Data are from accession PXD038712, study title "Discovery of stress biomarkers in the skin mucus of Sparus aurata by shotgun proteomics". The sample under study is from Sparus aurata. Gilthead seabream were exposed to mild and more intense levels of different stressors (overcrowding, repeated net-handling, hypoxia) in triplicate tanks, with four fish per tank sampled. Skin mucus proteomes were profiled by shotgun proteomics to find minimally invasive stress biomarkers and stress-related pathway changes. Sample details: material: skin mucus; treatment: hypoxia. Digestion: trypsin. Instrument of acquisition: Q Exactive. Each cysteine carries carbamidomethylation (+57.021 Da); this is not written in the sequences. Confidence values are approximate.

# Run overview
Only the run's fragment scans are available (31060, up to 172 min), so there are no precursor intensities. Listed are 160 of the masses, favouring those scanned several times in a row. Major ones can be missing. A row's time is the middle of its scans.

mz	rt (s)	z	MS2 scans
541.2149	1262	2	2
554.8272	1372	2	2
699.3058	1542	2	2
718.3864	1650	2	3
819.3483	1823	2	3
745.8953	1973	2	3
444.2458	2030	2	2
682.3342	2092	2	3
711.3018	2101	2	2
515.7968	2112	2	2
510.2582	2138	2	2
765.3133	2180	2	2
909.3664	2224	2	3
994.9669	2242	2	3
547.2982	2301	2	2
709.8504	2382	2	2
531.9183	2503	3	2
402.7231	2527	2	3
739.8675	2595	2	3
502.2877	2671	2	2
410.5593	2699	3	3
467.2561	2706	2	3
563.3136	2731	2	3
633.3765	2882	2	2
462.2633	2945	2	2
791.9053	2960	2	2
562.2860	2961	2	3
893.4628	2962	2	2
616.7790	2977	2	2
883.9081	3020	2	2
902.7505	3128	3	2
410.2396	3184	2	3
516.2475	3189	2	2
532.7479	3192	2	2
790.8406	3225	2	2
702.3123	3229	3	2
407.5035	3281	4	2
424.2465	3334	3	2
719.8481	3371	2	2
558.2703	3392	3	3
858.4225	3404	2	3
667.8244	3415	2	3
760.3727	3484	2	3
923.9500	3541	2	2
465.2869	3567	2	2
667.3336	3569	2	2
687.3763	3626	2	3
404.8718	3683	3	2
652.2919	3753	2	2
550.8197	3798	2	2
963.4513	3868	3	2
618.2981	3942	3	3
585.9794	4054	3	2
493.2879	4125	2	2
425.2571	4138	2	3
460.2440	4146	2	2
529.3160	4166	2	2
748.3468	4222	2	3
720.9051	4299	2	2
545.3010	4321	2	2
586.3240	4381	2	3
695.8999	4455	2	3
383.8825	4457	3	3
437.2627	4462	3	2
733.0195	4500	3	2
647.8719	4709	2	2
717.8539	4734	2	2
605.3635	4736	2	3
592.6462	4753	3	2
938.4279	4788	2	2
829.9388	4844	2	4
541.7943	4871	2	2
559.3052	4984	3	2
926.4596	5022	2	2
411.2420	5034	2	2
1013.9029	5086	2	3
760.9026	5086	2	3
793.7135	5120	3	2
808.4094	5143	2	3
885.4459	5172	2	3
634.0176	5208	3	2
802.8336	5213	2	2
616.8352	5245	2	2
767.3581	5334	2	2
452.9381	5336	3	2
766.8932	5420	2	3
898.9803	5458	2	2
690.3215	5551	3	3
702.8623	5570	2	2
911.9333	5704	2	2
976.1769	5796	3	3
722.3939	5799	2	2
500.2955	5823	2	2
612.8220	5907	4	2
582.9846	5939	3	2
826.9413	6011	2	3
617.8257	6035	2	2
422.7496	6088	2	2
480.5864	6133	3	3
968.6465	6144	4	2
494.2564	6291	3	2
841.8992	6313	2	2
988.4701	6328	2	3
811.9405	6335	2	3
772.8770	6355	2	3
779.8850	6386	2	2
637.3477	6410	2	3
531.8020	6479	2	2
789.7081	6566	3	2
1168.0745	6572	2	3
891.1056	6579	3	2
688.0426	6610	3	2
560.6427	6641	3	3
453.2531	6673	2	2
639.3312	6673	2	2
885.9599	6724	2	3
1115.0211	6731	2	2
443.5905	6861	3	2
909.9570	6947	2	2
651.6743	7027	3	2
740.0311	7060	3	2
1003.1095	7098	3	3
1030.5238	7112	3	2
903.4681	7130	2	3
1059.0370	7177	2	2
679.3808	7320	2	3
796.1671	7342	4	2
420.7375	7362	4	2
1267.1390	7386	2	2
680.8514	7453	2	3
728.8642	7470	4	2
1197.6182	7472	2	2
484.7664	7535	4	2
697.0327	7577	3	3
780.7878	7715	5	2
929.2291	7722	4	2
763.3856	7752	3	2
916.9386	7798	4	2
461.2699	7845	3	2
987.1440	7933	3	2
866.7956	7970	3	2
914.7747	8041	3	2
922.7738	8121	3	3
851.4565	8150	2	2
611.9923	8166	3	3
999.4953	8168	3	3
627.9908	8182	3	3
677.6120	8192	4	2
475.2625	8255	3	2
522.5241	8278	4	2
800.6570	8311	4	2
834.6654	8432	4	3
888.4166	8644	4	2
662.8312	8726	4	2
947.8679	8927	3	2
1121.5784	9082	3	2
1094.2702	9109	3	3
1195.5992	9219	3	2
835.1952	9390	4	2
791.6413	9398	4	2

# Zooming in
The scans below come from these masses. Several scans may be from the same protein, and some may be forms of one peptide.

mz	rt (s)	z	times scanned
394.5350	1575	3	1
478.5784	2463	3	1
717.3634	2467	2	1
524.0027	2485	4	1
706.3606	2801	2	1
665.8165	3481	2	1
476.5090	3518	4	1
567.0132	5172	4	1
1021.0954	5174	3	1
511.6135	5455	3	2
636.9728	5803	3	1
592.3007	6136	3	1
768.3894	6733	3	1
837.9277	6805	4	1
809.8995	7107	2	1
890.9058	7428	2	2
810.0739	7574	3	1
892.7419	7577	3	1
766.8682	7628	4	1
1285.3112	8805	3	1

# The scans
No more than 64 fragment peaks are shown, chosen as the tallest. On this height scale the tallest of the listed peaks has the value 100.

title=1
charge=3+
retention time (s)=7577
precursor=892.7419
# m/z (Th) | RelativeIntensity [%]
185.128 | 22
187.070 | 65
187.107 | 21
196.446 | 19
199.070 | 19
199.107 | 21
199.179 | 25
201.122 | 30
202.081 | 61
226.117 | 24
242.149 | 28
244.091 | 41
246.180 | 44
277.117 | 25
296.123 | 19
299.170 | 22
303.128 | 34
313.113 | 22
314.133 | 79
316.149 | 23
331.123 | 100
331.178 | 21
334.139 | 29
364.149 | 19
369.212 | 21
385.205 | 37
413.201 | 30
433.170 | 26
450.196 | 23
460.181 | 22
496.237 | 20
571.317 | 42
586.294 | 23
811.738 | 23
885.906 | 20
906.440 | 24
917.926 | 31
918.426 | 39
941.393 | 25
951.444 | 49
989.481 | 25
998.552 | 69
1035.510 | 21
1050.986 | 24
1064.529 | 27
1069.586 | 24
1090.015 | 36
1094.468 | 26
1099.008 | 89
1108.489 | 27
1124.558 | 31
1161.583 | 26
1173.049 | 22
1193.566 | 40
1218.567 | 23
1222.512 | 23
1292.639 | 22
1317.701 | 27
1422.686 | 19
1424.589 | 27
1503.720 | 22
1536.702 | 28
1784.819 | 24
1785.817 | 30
Fragment matches: [(246.180, "y2 +VK"), (951.444, "y8"), (1064.529, "y9 +L"), (1193.566, "y10 +E"), (1292.639, "y11 +V"), (1536.702, "y13 +DE"), (1784.819, "y15 +TF"), (1099.008, "y19++"), (202.081, "b3 +SGG"), (331.123, "b4 +E"), (313.113, "b4-H2O"), (460.181, "b5-H2O"), (303.128, "a4"), (244.091, "GGE internal"), (296.123, "PTD-H2O internal"), (314.133, "PTD internal"), (316.149, "TDV internal"), (334.139, "GEF internal"), (364.149, "TFD internal"), (413.201, "PTDV internal"), (1785.817, "y15 isotope")]
Proposed sequence: SGGEFPTDVTFDEVELSDMKEDVK picked at isotope +2
Estimated confidence: 90%
Not ruled out: none found

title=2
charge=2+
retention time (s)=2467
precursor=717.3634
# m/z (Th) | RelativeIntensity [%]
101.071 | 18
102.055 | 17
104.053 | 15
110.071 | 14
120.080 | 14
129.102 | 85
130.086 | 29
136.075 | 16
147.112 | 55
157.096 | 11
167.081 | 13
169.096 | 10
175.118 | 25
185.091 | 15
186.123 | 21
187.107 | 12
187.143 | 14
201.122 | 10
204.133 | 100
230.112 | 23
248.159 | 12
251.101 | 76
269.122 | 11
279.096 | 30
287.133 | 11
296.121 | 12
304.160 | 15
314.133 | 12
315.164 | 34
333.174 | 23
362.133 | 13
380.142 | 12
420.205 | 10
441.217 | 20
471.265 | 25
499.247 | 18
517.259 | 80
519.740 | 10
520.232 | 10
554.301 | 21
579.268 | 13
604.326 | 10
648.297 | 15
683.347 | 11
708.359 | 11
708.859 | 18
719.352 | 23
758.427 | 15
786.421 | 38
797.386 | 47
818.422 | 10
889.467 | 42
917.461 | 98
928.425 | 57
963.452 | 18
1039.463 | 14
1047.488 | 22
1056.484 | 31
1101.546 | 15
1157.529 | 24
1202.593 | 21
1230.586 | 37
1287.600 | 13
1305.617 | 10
Fragment matches: [(147.112, "y1 +K"), (204.133, "y2 +G"), (333.174, "y3 +E"), (420.205, "y4 +S"), (517.259, "y5 +P"), (648.297, "y6 +M"), (963.452, "y9 +PAF"), (201.122, "b2 +IS"), (315.164, "b3 +N"), (471.265, "b4 +R"), (786.421, "b7 +PAF"), (917.461, "b8 +M"), (1101.546, "b10 +PS"), (1230.586, "b11 +E"), (1287.600, "b12 +G"), (129.102, "y1-H2O"), (130.086, "y1-NH3"), (186.123, "y2-H2O"), (187.107, "y2-NH3"), (499.247, "y5-H2O"), (758.427, "a7"), (889.467, "a8"), (1202.593, "a11"), (708.359, "precursor-H2O++"), (157.096, "PS-CO internal"), (167.081, "PS-H2O internal"), (169.096, "PA internal"), (185.091, "PS internal"), (296.121, "PSE-H2O internal"), (314.133, "PSE internal"), (102.055, "immonium E"), (104.053, "immonium M"), (120.080, "immonium F"), (708.859, "precursor-H2O++ isotope")]
Proposed sequence: ISNRPAFMPSEGK
Estimated confidence: 50%
Not ruled out: LSNRPAFMPSEGK (50%)
The sequence fits with Ile and with Leu.
Probably mixed in: DYTQMNELHER/2 at m/z 718.32, with y1 175.118, b2 279.096, y2 304.160, b3 380.142, y3 441.217, y4 554.301, y5 683.347, y6 797.386, y7 928.425, y8 1056.484, y9 1157.529

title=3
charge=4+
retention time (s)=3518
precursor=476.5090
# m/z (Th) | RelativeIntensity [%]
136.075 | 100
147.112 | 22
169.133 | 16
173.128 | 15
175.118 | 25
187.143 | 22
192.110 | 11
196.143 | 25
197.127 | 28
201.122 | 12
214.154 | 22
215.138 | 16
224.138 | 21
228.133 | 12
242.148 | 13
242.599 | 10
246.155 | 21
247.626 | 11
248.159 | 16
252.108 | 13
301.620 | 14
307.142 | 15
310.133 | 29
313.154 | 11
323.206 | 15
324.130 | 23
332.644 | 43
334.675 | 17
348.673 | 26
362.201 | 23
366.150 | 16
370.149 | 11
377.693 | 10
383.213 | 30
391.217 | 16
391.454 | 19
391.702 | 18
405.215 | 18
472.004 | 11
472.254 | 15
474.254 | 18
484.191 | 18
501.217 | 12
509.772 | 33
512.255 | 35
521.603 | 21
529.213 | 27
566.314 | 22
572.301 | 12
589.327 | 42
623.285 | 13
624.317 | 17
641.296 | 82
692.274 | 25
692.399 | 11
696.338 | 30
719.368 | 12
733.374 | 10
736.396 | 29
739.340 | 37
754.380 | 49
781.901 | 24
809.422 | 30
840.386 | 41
Fragment matches: [(175.118, "y1 +R"), (246.155, "y2 +A"), (383.213, "y3 +H"), (192.110, "y3++"), (512.255, "y4 +E"), (641.296, "y5 +E"), (754.380, "y6 +I"), (377.693, "y6++"), (733.374, "y12++"), (781.901, "y13++ +P"), (521.603, "y13+++"), (391.454, "y13++++"), (242.148, "b2 +QL"), (247.626, "y4-H2O++"), (623.285, "y5-H2O"), (224.138, "b2-H2O"), (323.206, "b3-H2O"), (474.254, "b8-H2O++"), (509.772, "b9-H2O++"), (566.314, "b10-H2O++"), (214.154, "a2"), (472.004, "precursor-H2O++++"), (472.254, "precursor-NH3++++"), (696.338, "PQRDQA internal"), (391.702, "y13++++ isotope")]
Proposed sequence: QLVPQRDQALIEEHAR
Estimated confidence: 99%
Not ruled out: none found

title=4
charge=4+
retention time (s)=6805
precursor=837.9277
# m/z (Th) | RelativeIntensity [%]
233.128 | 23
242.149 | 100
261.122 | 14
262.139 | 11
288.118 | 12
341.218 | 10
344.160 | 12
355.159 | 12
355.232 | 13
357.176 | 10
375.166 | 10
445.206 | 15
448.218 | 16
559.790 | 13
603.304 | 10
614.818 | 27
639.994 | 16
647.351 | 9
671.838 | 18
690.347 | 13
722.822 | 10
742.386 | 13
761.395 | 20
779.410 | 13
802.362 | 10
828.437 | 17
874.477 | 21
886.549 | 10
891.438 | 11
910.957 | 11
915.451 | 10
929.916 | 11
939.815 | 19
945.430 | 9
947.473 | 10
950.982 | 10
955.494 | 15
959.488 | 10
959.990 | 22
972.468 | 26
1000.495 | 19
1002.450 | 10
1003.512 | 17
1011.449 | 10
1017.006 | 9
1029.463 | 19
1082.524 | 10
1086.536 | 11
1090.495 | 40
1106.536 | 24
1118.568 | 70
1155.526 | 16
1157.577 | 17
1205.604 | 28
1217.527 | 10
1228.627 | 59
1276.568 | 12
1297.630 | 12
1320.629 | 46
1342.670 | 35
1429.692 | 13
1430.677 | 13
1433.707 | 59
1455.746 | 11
Fragment matches: [(262.139, "y2 +DK"), (448.218, "y3 +W"), (647.351, "y5 +AK"), (761.395, "y6 +N"), (874.477, "y7 +I"), (1003.512, "y8 +E"), (1228.627, "y10 +PQ"), (614.818, "y10++"), (1342.670, "y11 +N"), (671.838, "y11++"), (1455.746, "y12 +I"), (910.957, "y15++ +YTT"), (959.488, "y16++ +P"), (639.994, "y16+++"), (341.218, "b3 +IVQ"), (742.386, "b6 +TYH"), (955.494, "b8 +VN"), (1086.536, "b9 +M"), (1157.577, "b10 +A"), (1429.692, "b13 +GTN"), (950.982, "y16-NH3++"), (1297.630, "b12-H2O"), (355.159, "PQE internal"), (357.176, "EIN internal"), (375.166, "NPY internal"), (690.347, "PYTTIN internal"), (959.990, "y16++ isotope")]
Proposed sequence: IVQTYHVNMAGTNPYTTINPQEINAKWDK picked at isotope +2
Estimated confidence: 70%
Not ruled out: IVQTYHVNMAGTN[Deamidated]PYTTINPQEINAKWDK picked at isotope +1 (20%)
A deamidated peptide is hard to tell from a heavier isotope of the unmodified one.

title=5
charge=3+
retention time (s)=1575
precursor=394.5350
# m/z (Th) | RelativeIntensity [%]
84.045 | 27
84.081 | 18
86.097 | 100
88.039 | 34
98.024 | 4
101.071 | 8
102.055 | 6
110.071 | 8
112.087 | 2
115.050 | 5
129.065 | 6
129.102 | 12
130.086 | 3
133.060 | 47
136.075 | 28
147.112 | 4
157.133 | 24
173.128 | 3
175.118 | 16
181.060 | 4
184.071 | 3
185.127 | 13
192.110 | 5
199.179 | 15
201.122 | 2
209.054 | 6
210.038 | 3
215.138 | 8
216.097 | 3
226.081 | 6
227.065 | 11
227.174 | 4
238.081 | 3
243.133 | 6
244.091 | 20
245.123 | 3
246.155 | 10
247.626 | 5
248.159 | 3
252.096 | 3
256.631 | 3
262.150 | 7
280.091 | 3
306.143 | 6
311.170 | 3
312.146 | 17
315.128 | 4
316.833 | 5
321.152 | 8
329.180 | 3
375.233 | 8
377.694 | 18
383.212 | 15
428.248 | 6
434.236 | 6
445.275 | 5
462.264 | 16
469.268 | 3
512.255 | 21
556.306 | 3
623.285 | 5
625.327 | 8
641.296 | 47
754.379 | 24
Compared with scan 3, this peptide measures about 721.42 Da lighter. Shared peaks include scan 3's y1, y2, y3, y3++, y4, y5, y6 and y6++.
Fragment matches: [(175.118, "y1 +R"), (246.155, "y2 +A"), (383.212, "y3 +H"), (192.110, "y3++"), (512.255, "y4 +E"), (256.631, "y4++"), (641.296, "y5 +E"), (321.152, "y5++"), (754.379, "y6 +I"), (377.694, "y6++"), (434.236, "y7++ +L"), (244.091, "b2 +DQ"), (315.128, "b3 +A"), (247.626, "y4-H2O++"), (623.285, "y5-H2O"), (312.146, "y5-H2O++"), (226.081, "b2-H2O"), (227.065, "b2-NH3"), (88.039, "a1"), (216.097, "a2"), (157.133, "AL-CO internal"), (185.127, "AL internal"), (199.179, "LI-CO internal"), (215.138, "IE-CO internal"), (227.174, "LI internal"), (243.133, "IE internal"), (84.045, "immonium E-H2O"), (86.097, "immonium L/I"), (101.071, "immonium Q"), (102.055, "immonium E"), (110.071, "immonium H"), (112.087, "immonium R-NH3")]
Proposed sequence: DQALIEEHAR
Estimated confidence: 99%
Not ruled out: none found

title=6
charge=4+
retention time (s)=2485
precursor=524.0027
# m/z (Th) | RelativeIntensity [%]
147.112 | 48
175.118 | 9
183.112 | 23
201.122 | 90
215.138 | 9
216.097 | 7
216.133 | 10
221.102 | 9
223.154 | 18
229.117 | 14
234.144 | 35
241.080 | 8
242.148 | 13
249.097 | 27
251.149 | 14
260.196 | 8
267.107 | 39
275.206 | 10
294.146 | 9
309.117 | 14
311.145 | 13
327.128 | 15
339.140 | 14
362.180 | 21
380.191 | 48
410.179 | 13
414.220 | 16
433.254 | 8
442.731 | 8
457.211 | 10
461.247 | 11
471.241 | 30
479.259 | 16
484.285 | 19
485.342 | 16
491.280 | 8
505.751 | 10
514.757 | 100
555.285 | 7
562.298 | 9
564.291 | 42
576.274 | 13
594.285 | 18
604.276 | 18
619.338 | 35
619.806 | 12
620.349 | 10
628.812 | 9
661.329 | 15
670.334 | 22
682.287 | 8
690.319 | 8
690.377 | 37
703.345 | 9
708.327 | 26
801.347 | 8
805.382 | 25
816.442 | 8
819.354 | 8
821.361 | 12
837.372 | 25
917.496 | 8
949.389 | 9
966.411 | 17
Fragment matches: [(147.112, "y1 +K"), (234.144, "y2 +S"), (491.280, "y5 +GSL"), (619.338, "y7 +GA"), (690.377, "y8 +A"), (414.220, "y9++ +H"), (442.731, "y10++ +G"), (471.241, "y11++ +G"), (514.757, "y12++ +S"), (564.291, "y13++ +V"), (628.812, "y14++ +E"), (267.107, "b2 +EH"), (380.191, "b3 +L"), (479.259, "b4 +V"), (594.285, "b5 +D"), (708.327, "b6 +N"), (837.372, "b7 +E"), (966.411, "b8 +E"), (216.133, "y2-H2O"), (505.751, "y12-H2O++"), (555.285, "y13-H2O++"), (619.806, "y14-H2O++"), (249.097, "b2-H2O"), (362.180, "b3-H2O"), (461.247, "b4-H2O"), (576.274, "b5-H2O"), (690.319, "b6-H2O"), (819.354, "b7-H2O"), (410.179, "b7-H2O++"), (949.389, "b8-NH3"), (821.361, "b17-H2O++"), (183.112, "SL-H2O internal"), (201.122, "SL internal"), (216.097, "AGS internal"), (223.154, "HL-CO internal"), (229.117, "EV internal"), (251.149, "HL internal"), (339.140, "SGGH internal")]
Proposed sequence: EHLVDNEEVSGGHAGAGSLSK
Estimated confidence: 99%
Not ruled out: none found

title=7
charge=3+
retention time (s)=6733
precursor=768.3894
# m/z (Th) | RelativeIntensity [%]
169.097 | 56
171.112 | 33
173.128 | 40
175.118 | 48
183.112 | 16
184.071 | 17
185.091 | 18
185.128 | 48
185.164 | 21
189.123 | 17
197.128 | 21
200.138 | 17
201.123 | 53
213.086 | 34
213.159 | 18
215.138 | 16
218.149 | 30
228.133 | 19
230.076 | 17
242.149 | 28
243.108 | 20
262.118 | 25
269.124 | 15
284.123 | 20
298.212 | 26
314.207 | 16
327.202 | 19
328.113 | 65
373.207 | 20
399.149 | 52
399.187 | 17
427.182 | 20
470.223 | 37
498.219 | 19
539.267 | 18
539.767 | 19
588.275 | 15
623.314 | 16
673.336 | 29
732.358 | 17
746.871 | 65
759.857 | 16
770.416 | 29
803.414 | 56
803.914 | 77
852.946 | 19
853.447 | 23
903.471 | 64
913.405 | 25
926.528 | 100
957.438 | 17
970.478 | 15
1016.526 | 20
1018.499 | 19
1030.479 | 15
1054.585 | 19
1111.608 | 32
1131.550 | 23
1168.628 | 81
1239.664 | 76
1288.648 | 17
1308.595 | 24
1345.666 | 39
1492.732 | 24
Fragment matches: [(218.149, "y2 +AK"), (1288.648, "y12"), (1345.666, "y13 +G"), (673.336, "y13++"), (1492.732, "y14 +F"), (746.871, "y14++"), (803.414, "y15++ +L"), (852.946, "y16++ +V"), (903.471, "y17++ +T"), (169.097, "b2 +AP"), (284.123, "b3 +D"), (399.149, "b4 +D"), (498.219, "b5 +V"), (200.138, "y2-H2O"), (201.123, "y2-NH3"), (770.416, "y7-H2O"), (470.223, "a5"), (230.076, "GGD internal"), (262.118, "FGG internal"), (314.207, "TVL internal"), (328.113, "PDD internal"), (427.182, "PDDV internal"), (803.914, "y15++ isotope"), (853.447, "y16++ isotope")]
Proposed sequence: APDDVTVLFGGDTNLRDAEVAK
Estimated confidence: 90%
Not ruled out: none found

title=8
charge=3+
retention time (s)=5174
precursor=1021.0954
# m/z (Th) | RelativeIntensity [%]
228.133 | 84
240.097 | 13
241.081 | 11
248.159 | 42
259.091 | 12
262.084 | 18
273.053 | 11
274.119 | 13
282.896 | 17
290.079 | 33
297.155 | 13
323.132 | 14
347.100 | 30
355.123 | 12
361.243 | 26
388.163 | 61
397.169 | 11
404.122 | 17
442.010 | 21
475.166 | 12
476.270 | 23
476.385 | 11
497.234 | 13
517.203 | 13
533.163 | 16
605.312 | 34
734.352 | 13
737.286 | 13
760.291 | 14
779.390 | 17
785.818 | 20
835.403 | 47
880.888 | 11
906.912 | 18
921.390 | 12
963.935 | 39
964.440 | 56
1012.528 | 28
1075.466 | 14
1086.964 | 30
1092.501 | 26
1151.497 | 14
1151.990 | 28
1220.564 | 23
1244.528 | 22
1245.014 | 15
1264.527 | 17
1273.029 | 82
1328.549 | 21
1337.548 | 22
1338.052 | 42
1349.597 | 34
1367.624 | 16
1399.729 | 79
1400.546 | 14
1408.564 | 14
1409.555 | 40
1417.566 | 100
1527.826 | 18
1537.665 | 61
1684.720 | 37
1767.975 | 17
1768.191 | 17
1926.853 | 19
Fragment matches: [(248.159, "y2 +TK"), (361.243, "y3 +I"), (476.270, "y4 +D"), (605.312, "y5 +E"), (734.352, "y6 +E"), (835.403, "y7 +T"), (964.440, "y8 +E"), (1092.501, "y9 +Q"), (1220.564, "y10 +Q"), (1349.597, "y11 +E"), (1537.665, "y13 +GM"), (1684.720, "y14 +F"), (906.912, "y15++ +K"), (1926.853, "y16 +N"), (963.935, "y16++"), (1086.964, "y18++ +MD"), (1151.497, "y19++ +E"), (1244.528, "y21++ +GE"), (1273.029, "y22++ +G"), (1337.548, "y23++ +E"), (1417.566, "y24++ +C"), (228.133, "b2 +NI"), (388.163, "b3 +C"), (517.203, "b4 +E"), (760.291, "b7 +GGE"), (1075.466, "y9-NH3"), (1264.527, "y22-NH3++"), (1328.549, "y23-H2O++"), (1408.564, "y24-H2O++"), (241.081, "EE-H2O internal"), (259.091, "EE internal"), (262.084, "CE-CO internal"), (274.119, "IC internal"), (290.079, "CE internal"), (347.100, "CEG internal"), (404.122, "CEGG internal"), (475.166, "TEED internal"), (1151.990, "y19++ isotope"), (1338.052, "y23++ isotope")]
Proposed sequence: NICEGGEEMDNKFGMEQQETEEDITK
Estimated confidence: 99%
Not ruled out: none found

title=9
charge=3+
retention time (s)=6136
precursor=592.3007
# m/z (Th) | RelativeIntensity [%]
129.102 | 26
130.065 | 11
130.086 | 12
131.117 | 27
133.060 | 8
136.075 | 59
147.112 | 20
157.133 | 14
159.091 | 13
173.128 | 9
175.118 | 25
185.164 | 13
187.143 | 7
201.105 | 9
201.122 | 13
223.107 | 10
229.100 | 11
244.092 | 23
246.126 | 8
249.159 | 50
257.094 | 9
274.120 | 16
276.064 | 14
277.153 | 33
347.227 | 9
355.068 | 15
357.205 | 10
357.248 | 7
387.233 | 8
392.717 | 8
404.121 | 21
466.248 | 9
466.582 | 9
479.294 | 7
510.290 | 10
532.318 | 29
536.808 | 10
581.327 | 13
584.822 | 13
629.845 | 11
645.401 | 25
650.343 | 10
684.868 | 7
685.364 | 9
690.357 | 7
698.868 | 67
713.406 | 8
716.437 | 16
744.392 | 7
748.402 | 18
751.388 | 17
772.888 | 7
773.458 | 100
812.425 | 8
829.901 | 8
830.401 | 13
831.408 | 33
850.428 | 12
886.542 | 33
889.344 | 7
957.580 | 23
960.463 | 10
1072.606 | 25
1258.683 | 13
Fragment matches: [(175.118, "y1 +R"), (532.318, "y4 +TQK"), (645.401, "y5 +L"), (716.437, "y6 +A"), (773.458, "y7 +G"), (387.233, "y7++"), (886.542, "y8 +L"), (957.580, "y9 +A"), (479.294, "y9++"), (1072.606, "y10 +D"), (536.808, "y10++"), (1258.683, "y11 +W"), (629.845, "y11++"), (751.388, "y13++ +DQ"), (831.408, "y14++ +C"), (274.120, "b2 +IC"), (889.344, "b7"), (684.868, "y12-H2O++"), (685.364, "y12-NH3++"), (246.126, "a2"), (404.121, "CDQ internal"), (159.091, "immonium W")]
Proposed sequence: ICDQWDALGALTQKR
Estimated confidence: 99%
Not ruled out: none found

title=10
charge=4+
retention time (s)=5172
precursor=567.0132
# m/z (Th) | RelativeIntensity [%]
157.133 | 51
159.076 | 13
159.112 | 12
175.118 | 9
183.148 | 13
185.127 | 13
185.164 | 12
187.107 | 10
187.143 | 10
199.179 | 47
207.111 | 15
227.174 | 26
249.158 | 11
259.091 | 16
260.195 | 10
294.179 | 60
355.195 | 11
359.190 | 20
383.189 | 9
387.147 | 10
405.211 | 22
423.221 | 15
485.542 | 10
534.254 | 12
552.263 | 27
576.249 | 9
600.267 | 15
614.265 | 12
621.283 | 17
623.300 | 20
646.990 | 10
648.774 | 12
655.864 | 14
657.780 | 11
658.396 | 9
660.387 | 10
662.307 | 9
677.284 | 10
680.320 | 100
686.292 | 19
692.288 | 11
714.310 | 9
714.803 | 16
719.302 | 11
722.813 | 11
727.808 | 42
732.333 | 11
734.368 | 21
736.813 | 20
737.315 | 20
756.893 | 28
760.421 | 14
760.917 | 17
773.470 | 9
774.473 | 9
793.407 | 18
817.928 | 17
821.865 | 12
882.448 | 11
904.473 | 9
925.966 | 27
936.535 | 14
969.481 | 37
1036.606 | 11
Fragment matches: [(294.179, "y2 +FK"), (423.221, "y3 +E"), (552.263, "y4 +E"), (623.300, "y5 +A"), (680.320, "y6 +G"), (793.407, "y7 +L"), (159.076, "b2 +AS"), (614.265, "b10++"), (657.780, "b11++ +S"), (686.292, "b12++ +G"), (736.813, "b13++ +T"), (821.865, "b15++ +LG"), (405.211, "y3-H2O"), (534.254, "y4-H2O"), (662.307, "y6-H2O"), (648.774, "b11-H2O++"), (677.284, "b12-H2O++"), (727.808, "b13-H2O++"), (359.190, "SGTL internal"), (387.147, "GAEE internal"), (737.315, "b13++ isotope")]
Proposed sequence: ASFNHFDRDHSGTLGAEEFK
Estimated confidence: 99%
Not ruled out: none found

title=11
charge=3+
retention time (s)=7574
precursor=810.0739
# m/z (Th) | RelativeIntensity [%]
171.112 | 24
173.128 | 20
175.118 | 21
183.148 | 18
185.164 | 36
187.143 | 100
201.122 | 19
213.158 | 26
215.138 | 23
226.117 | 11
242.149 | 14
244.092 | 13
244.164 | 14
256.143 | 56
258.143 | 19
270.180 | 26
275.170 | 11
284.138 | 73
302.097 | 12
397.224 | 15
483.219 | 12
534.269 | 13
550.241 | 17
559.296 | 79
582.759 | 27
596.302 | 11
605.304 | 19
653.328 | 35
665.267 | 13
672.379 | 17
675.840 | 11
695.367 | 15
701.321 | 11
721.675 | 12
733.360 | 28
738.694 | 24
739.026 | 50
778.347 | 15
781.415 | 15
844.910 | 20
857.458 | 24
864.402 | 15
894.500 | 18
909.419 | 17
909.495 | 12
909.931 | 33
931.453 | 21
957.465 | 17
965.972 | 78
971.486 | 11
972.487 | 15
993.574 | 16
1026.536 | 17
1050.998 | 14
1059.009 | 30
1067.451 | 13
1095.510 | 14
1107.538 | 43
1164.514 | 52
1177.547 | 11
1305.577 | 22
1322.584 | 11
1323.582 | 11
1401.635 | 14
Fragment matches: [(275.170, "y2 +QK"), (534.269, "y4 +MQ"), (605.304, "y5 +A"), (733.360, "y6 +Q"), (864.402, "y7 +M"), (1305.577, "y11"), (844.910, "y14++ +NRL"), (965.972, "y16++ +LE"), (1059.009, "y17++ +W"), (1107.538, "y18++ +P"), (738.694, "y18+++"), (215.138, "b2 +TI"), (258.143, "y2-NH3"), (1401.635, "y12-NH3"), (701.321, "y12-NH3++"), (957.465, "y16-NH3++"), (187.143, "a2"), (397.224, "IPW internal"), (739.026, "y18+++ isotope")]
Proposed sequence: TIPWLENRLPENTMQAMQQK
Estimated confidence: 99%
Not ruled out: none found
Probably mixed in: IVGIGYNCM[Oxidation]PNGCDGQLPWTR/3 at m/z 808.70, with y1 175.118, b2 213.158, b3 270.180, y4 559.296, y5 672.379, y7 857.458, y8 972.487

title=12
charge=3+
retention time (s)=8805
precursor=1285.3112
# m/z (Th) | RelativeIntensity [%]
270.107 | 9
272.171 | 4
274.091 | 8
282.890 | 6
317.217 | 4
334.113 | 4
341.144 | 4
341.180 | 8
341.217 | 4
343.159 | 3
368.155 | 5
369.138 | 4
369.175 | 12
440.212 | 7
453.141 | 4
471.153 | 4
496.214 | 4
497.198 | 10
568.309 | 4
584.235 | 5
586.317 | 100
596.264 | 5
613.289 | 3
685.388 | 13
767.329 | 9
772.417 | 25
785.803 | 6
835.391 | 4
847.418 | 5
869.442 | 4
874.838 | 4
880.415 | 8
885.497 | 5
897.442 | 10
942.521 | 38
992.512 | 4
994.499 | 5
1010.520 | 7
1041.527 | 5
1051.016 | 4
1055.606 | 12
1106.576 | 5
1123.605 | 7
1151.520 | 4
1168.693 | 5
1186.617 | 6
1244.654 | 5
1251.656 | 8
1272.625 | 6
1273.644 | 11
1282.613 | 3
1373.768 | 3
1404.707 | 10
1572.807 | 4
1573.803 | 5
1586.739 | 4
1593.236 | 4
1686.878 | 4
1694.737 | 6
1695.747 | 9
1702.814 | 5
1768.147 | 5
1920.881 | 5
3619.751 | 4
Fragment matches: [(317.217, "y3 +VAK"), (586.317, "y6 +PGD"), (685.388, "y7 +V"), (772.417, "y8 +S"), (885.497, "y9 +L"), (942.521, "y10 +G"), (1055.606, "y11 +I"), (1168.693, "y12 +L"), (1572.807, "y16"), (613.289, "b5"), (897.442, "b8 +NGI"), (1010.520, "b9 +L"), (1123.605, "b10 +L"), (1251.656, "b11 +Q"), (568.309, "y6-H2O"), (368.155, "b3-NH3"), (496.214, "b4-H2O"), (497.198, "b4-NH3"), (596.264, "b5-NH3"), (767.329, "b7-NH3"), (880.415, "b8-NH3"), (992.512, "b9-H2O"), (1106.576, "b10-NH3"), (3619.751, "b34-NH3"), (869.442, "a8"), (270.107, "PGD internal"), (341.180, "SVPG internal"), (343.159, "EVN internal"), (369.175, "VPGD internal"), (440.212, "PGDVA internal"), (1573.803, "y16 isotope")]
Proposed sequence: QQQEVNGILLQSLDDQETELDDSSLIGLSVPGDVAK
Estimated confidence: 90%
Not ruled out: none found

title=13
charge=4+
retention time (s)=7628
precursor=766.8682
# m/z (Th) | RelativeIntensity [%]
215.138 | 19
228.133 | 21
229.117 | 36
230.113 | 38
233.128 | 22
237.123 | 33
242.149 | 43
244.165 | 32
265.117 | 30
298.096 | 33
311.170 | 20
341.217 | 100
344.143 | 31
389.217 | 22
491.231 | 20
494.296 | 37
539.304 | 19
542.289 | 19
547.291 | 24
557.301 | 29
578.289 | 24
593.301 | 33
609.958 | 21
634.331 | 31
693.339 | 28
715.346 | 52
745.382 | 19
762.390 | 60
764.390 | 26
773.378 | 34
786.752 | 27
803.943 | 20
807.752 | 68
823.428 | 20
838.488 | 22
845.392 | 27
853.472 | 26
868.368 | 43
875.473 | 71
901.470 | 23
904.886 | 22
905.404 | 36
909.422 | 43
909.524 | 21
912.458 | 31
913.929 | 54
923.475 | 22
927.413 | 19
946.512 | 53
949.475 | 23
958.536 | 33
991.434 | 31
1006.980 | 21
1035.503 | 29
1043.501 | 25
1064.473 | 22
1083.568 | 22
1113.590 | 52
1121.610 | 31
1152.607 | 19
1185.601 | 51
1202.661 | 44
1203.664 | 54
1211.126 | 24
Fragment matches: [(634.331, "y5"), (762.390, "y6 +Q"), (875.473, "y7 +I"), (946.512, "y8 +A"), (1083.568, "y9 +H"), (542.289, "y9++"), (913.929, "y15++"), (1006.980, "y17++ +SV"), (298.096, "b2 +HC"), (868.368, "b8"), (491.231, "b9++ +L"), (927.413, "b17++"), (991.434, "b18++ +Q"), (228.133, "LGG internal")]
Proposed sequence: HCQTLGGNLASVHSFDEQHAIQSMIQR
Estimated confidence: 99%
Not ruled out: none found

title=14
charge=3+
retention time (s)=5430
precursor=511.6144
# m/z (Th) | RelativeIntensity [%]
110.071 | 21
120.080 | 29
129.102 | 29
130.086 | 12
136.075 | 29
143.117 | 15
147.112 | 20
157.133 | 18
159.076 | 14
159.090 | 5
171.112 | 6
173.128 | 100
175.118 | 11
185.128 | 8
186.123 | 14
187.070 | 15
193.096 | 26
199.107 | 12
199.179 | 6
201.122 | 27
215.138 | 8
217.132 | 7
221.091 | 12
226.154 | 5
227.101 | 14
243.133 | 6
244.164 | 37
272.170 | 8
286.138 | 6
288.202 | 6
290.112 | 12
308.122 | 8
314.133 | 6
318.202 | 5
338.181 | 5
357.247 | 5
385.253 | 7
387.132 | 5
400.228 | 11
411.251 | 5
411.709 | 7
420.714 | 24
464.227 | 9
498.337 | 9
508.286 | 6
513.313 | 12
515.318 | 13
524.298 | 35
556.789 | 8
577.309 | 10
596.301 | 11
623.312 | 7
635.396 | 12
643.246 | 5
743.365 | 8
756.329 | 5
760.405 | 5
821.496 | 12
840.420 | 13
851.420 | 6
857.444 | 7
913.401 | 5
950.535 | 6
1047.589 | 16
Fragment matches: [(175.118, "y1 +R"), (272.170, "y2 +P"), (385.253, "y3 +L"), (498.337, "y4 +L"), (635.396, "y5 +H"), (318.202, "y5++"), (821.496, "y7 +SV"), (411.251, "y7++"), (950.535, "y8 +E"), (1047.589, "y9 +P"), (524.298, "y9++"), (201.122, "b2 +SL"), (173.128, "a2"), (286.138, "EGV internal"), (314.133, "PES internal"), (110.071, "immonium H")]
Proposed sequence: SLEGVPESVHLLPR
Estimated confidence: 90%
Not ruled out: none found

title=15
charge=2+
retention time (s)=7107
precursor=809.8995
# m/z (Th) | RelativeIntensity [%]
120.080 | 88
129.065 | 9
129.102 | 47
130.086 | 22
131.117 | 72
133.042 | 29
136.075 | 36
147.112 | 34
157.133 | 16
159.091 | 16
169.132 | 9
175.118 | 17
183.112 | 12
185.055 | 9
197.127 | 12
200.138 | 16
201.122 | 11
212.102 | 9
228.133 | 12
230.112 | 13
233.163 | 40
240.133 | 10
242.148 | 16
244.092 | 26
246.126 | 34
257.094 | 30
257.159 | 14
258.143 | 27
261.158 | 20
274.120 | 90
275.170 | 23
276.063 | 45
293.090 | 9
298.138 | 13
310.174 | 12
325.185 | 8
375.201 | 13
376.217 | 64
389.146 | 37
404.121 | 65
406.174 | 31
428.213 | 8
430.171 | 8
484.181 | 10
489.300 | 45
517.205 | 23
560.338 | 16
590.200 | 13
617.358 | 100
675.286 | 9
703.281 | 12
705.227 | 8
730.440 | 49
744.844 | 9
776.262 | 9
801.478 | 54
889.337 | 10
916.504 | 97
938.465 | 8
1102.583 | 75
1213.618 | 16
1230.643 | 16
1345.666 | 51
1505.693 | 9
Against scan 9, the neutral mass is about 156.10 Da lighter. Shared peaks include scan 9's b2 and b7. Shifted by that mass: scan 9's y4 to 376.217 (y3 here), y5 to 489.300 (y4 here), y6 to 560.338 (y5 here), y7 to 617.358 (y6 here), y8 to 730.440 (y7 here).
Fragment matches: [(147.112, "y1 +K"), (275.170, "y2 +Q"), (376.217, "y3 +T"), (489.300, "y4 +L"), (560.338, "y5 +A"), (617.358, "y6 +G"), (730.440, "y7 +L"), (801.478, "y8 +A"), (916.504, "y9 +D"), (1102.583, "y10 +W"), (1230.643, "y11 +Q"), (1345.666, "y12 +D"), (1505.693, "y13 +C"), (274.120, "b2 +IC"), (389.146, "b3 +D"), (517.205, "b4 +Q"), (703.281, "b5 +W"), (889.337, "b7 +DA"), (129.102, "y1-H2O"), (130.086, "y1-NH3"), (257.159, "y2-H2O"), (258.143, "y2-NH3"), (1213.618, "y11-NH3"), (744.844, "y13-NH3++"), (246.126, "a2"), (675.286, "a5"), (129.065, "GA internal"), (212.102, "TQ-H2O internal"), (230.112, "TQ internal"), (242.148, "ALG internal"), (244.092, "DQ internal"), (276.063, "CD internal"), (404.121, "CDQ internal"), (430.171, "DQW internal"), (590.200, "CDQW internal"), (133.042, "immonium C(cam)"), (159.091, "immonium W")]
Proposed sequence: ICDQWDALGALTQK
Estimated confidence: 99%
Not ruled out: none found

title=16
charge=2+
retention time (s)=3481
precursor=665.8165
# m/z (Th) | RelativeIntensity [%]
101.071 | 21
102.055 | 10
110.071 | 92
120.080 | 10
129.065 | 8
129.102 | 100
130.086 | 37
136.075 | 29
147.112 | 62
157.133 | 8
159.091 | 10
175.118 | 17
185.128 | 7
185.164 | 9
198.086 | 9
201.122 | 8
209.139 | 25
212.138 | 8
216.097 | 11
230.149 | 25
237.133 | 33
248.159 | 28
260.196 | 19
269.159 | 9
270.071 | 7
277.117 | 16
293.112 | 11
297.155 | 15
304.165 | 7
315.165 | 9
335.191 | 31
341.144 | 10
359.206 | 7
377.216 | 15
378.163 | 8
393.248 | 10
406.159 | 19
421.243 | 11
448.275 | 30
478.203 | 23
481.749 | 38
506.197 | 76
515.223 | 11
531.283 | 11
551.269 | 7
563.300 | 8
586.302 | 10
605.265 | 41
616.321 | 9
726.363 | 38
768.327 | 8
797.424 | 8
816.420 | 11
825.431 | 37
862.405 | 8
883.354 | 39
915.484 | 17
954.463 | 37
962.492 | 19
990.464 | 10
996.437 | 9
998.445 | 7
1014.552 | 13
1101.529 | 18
Fragment matches: -
Proposed sequence: no peptide assigned

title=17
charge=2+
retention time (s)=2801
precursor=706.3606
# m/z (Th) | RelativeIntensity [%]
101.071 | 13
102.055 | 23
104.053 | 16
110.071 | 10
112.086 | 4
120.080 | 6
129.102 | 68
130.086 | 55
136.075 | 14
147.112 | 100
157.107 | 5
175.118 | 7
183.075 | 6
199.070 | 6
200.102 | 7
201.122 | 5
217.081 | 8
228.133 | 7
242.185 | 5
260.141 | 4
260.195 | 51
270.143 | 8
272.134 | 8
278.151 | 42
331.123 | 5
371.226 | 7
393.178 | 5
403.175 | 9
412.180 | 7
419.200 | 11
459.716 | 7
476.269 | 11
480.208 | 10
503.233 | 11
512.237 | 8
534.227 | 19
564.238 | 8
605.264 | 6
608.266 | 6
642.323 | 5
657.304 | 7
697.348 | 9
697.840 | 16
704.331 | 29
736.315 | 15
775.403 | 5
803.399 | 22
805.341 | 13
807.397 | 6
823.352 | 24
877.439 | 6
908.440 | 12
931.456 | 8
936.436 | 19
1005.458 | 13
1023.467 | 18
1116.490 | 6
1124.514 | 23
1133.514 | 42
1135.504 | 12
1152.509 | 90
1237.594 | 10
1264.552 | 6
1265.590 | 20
Fragment matches: [(147.112, "y1 +K"), (260.195, "y2 +I"), (476.269, "y4 +SE"), (272.134, "b2 +RD"), (564.238, "b4 +YE"), (736.315, "b6 +TA"), (823.352, "b7 +S"), (412.180, "b7++"), (936.436, "b8 +L"), (1023.467, "b9 +S"), (512.237, "b9++"), (1152.509, "b10 +E"), (1265.590, "b11 +I"), (129.102, "y1-H2O"), (130.086, "y1-NH3"), (242.185, "y2-H2O"), (371.226, "y3-H2O"), (1237.594, "y11-H2O"), (805.341, "b7-H2O"), (403.175, "b7-H2O++"), (459.716, "b8-H2O++"), (1005.458, "b9-H2O"), (503.233, "b9-H2O++"), (908.440, "a8"), (1124.514, "a10"), (697.348, "precursor-H2O++"), (697.840, "precursor-NH3++"), (199.070, "SE-H2O internal"), (201.122, "SL internal"), (217.081, "SE internal"), (102.055, "immonium E"), (112.086, "immonium R-NH3"), (136.075, "immonium Y")]
Proposed sequence: RDYETASLSEIK
Estimated confidence: 90%
Not ruled out: none found
Probably mixed in: RFDDAVVQSDMK/2 at m/z 705.84, with y2 278.151, y3 393.178, b3 419.200, y4 480.208, b4 534.227, b5 605.264, y5 608.266, b6 704.331, b7 803.399, y8 877.439, b8 931.456, b10 1133.514, b11 1264.552

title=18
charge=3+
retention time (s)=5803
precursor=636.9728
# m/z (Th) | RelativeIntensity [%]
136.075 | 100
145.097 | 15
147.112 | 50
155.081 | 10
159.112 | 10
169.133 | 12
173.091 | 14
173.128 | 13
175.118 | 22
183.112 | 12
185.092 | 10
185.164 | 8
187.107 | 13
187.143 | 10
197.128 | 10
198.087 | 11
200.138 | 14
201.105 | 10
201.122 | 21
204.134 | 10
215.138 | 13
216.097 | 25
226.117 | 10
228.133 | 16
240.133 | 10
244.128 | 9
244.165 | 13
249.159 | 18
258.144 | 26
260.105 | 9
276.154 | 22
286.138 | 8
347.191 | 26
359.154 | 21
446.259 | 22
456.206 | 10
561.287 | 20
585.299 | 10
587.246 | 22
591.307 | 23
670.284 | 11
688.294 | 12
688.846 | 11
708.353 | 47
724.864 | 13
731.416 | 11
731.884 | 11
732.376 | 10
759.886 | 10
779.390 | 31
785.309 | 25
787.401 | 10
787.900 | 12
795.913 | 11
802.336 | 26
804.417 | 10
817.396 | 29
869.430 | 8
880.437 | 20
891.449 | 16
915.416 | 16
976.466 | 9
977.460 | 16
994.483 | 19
Fragment matches: [(147.112, "y1 +K"), (276.154, "y2 +E"), (347.191, "y3 +A"), (446.259, "y4 +V"), (561.287, "y5 +D"), (708.353, "y6 +F"), (779.390, "y7 +A"), (880.437, "y8 +T"), (994.483, "y9 +N"), (244.128, "b2 +KD"), (359.154, "b3 +D"), (456.206, "b4 +P"), (587.246, "b5 +M"), (688.294, "b6 +T"), (802.336, "b7 +N"), (915.416, "b8 +L"), (258.144, "y2-H2O"), (976.466, "y9-H2O"), (977.460, "y9-NH3"), (226.117, "b2-H2O"), (670.284, "b6-H2O"), (785.309, "b7-NH3"), (145.097, "TA-CO internal"), (155.081, "TA-H2O internal"), (173.091, "TA internal"), (198.087, "TN-H2O internal"), (200.138, "NL-CO internal"), (216.097, "TN internal"), (228.133, "NL internal"), (286.138, "DVA internal")]
Proposed sequence: KDDPMTNLNTAFDVAEK
Estimated confidence: 99%
Not ruled out: none found

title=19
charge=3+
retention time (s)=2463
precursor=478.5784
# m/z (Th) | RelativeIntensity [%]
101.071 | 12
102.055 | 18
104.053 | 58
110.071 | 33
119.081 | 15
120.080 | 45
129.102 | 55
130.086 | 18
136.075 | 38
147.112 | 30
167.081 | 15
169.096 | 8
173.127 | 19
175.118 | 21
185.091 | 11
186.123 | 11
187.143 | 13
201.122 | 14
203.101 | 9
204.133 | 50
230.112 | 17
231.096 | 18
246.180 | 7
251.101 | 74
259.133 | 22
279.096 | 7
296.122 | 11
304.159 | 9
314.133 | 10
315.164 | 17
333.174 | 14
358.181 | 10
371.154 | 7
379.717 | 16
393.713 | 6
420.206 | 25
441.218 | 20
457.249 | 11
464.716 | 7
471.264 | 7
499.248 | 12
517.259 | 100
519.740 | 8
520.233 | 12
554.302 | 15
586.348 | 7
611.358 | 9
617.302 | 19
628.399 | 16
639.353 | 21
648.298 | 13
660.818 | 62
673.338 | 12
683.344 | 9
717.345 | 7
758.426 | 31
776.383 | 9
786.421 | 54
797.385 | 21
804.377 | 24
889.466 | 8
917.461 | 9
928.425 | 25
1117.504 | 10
Fragment matches: [(147.112, "y1 +K"), (204.133, "y2 +G"), (333.174, "y3 +E"), (420.206, "y4 +S"), (517.259, "y5 +P"), (259.133, "y5++"), (648.298, "y6 +M"), (617.302, "y11++"), (660.818, "y12++ +S"), (201.122, "b2 +IS"), (315.164, "b3 +N"), (471.264, "b4 +R"), (639.353, "b6 +PA"), (786.421, "b7 +F"), (393.713, "b7++"), (917.461, "b8 +M"), (129.102, "y1-H2O"), (130.086, "y1-NH3"), (186.123, "y2-H2O"), (499.248, "y5-H2O"), (173.127, "a2"), (611.358, "a6"), (758.426, "a7"), (889.466, "a8"), (167.081, "PS-H2O internal"), (169.096, "PA internal"), (185.091, "PS internal"), (296.122, "PSE-H2O internal"), (314.133, "PSE internal"), (358.181, "SNR internal"), (371.154, "PSEG internal"), (102.055, "immonium E"), (104.053, "immonium M"), (120.080, "immonium F")]
Proposed sequence: ISNRPAFMPSEGK
Estimated confidence: 50%
Not ruled out: LSNRPAFMPSEGK (50%)
The sequence fits with Ile and with Leu.
Probably mixed in: DYTQMNELHER/3 at m/z 479.21, with y1 175.118, b2 279.096, y2 304.159, y3 441.218, y4 554.302, y5 683.344, y6 797.385, y7 928.425

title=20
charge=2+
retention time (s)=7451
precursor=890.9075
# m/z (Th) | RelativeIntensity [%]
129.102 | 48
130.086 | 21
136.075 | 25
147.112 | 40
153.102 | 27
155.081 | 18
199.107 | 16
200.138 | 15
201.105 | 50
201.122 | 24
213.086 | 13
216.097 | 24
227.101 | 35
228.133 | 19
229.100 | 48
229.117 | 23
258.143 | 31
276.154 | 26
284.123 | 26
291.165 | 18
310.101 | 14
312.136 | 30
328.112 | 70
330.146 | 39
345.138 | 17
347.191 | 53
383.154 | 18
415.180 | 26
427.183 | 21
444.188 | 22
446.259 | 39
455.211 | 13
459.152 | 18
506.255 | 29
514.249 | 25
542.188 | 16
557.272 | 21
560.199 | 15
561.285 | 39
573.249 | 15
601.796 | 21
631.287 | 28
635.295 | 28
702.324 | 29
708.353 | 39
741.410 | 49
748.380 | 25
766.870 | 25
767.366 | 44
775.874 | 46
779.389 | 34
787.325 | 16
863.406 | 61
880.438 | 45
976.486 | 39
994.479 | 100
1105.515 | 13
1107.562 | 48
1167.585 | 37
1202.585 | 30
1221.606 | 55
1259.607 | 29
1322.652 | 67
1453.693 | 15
Compared with scan 18, the neutral mass is about 128.10 Da lighter. Shared peaks include scan 18's y2, y3, y4, y5, y6, y7, y8 and y9. Moved by the same mass: scan 18's b4 to 328.112 (b3 here), b5 to 459.152 (b4 here), b6 to 560.199 (b5 here), b8 to 787.325 (b7 here).
Fragment matches: [(147.112, "y1 +K"), (276.154, "y2 +E"), (347.191, "y3 +A"), (446.259, "y4 +V"), (561.285, "y5 +D"), (708.353, "y6 +F"), (779.389, "y7 +A"), (880.438, "y8 +T"), (994.479, "y9 +N"), (1107.562, "y10 +L"), (1221.606, "y11 +N"), (1322.652, "y12 +T"), (1453.693, "y13 +M"), (775.874, "y14++ +P"), (328.112, "b3 +DDP"), (459.152, "b4 +M"), (560.199, "b5 +T"), (787.325, "b7 +NL"), (129.102, "y1-H2O"), (130.086, "y1-NH3"), (258.143, "y2-H2O"), (863.406, "y8-NH3"), (766.870, "y14-H2O++"), (767.366, "y14-NH3++"), (310.101, "b3-H2O"), (542.188, "b5-H2O"), (200.138, "NL-CO internal"), (201.105, "PM-CO internal"), (213.086, "DP internal"), (216.097, "TN internal"), (228.133, "NL internal"), (229.100, "PM internal"), (312.136, "PMT-H2O internal"), (330.146, "PMT internal"), (444.188, "PMTN internal"), (557.272, "PMTNL internal")]
Proposed sequence: DDPMTNLNTAFDVAEK
Estimated confidence: 99%
Not ruled out: none found
Probably mixed in: ADIDVKVPDVDIEGPEIDIESQSGK/3 at m/z 890.11, with y3 291.165, b4 415.180, y5 506.255, b5 514.249, y6 635.295, b7 741.410, y7 748.380, y9 976.486, b11 1167.585, y11 1202.585, y12 1259.607

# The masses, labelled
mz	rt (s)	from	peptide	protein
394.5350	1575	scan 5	DQALIEEHAR	ACTN1
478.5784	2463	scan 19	ISNRPAFMPSEGK (I or L uncertain)	ACTN1
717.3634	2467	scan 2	ISNRPAFMPSEGK (I or L uncertain)	ACTN1
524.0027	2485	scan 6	EHLVDNEEVSGGHAGAGSLSK	GIPC2
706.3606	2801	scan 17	RDYETASLSEIK	ACTN1
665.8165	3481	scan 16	unassigned	-
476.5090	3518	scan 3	QLVPQRDQALIEEHAR	ACTN1
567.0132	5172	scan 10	ASFNHFDRDHSGTLGAEEFK	ACTN1
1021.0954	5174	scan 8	NICEGGEEMDNKFGMEQQETEEDITK	POLR2A
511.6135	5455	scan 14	SLEGVPESVHLLPR	CUL7
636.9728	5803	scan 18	KDDPMTNLNTAFDVAEK	ACTN1
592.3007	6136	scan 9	ICDQWDALGALTQKR	ACTN1
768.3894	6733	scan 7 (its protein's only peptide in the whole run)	APDDVTVLFGGDTNLRDAEVAK	TDP2 (rests on one peptide)
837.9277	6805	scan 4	IVQTYHVNMAGTNPYTTINPQEINAKWDK picked at isotope +2 (uncertain)	ACTN1
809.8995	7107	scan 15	ICDQWDALGALTQK	ACTN1
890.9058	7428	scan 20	DDPMTNLNTAFDVAEK	ACTN1
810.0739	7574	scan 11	TIPWLENRLPENTMQAMQQK	ACTN1
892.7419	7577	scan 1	SGGEFPTDVTFDEVELSDMKEDVK picked at isotope +2	CUL7
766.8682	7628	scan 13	HCQTLGGNLASVHSFDEQHAIQSMIQR	C-type lectin domain-containing protein (A0A671TQJ0)
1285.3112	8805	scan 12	QQQEVNGILLQSLDDQETELDDSSLIGLSVPGDVAK	CUL7

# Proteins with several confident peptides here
- Scans 1, 12 and 14: 3 peptides of Cullin 7 (CUL7, A0A671YEL9). These scans cover residues 180-203, 630-665 and 1953-1966 of its 2654 residues.
- Scans 2, 3, 4, 5, 9, 10, 11, 15, 17, 18, 19 and 20: 11 peptides of Actinin, alpha 1 (ACTN1, A0A671YEA6). These scans cover residues 198-214, 293-312, 347-359, 420-431, 479-493, 578-606, 609-624 and 753-772 of its 914 residues.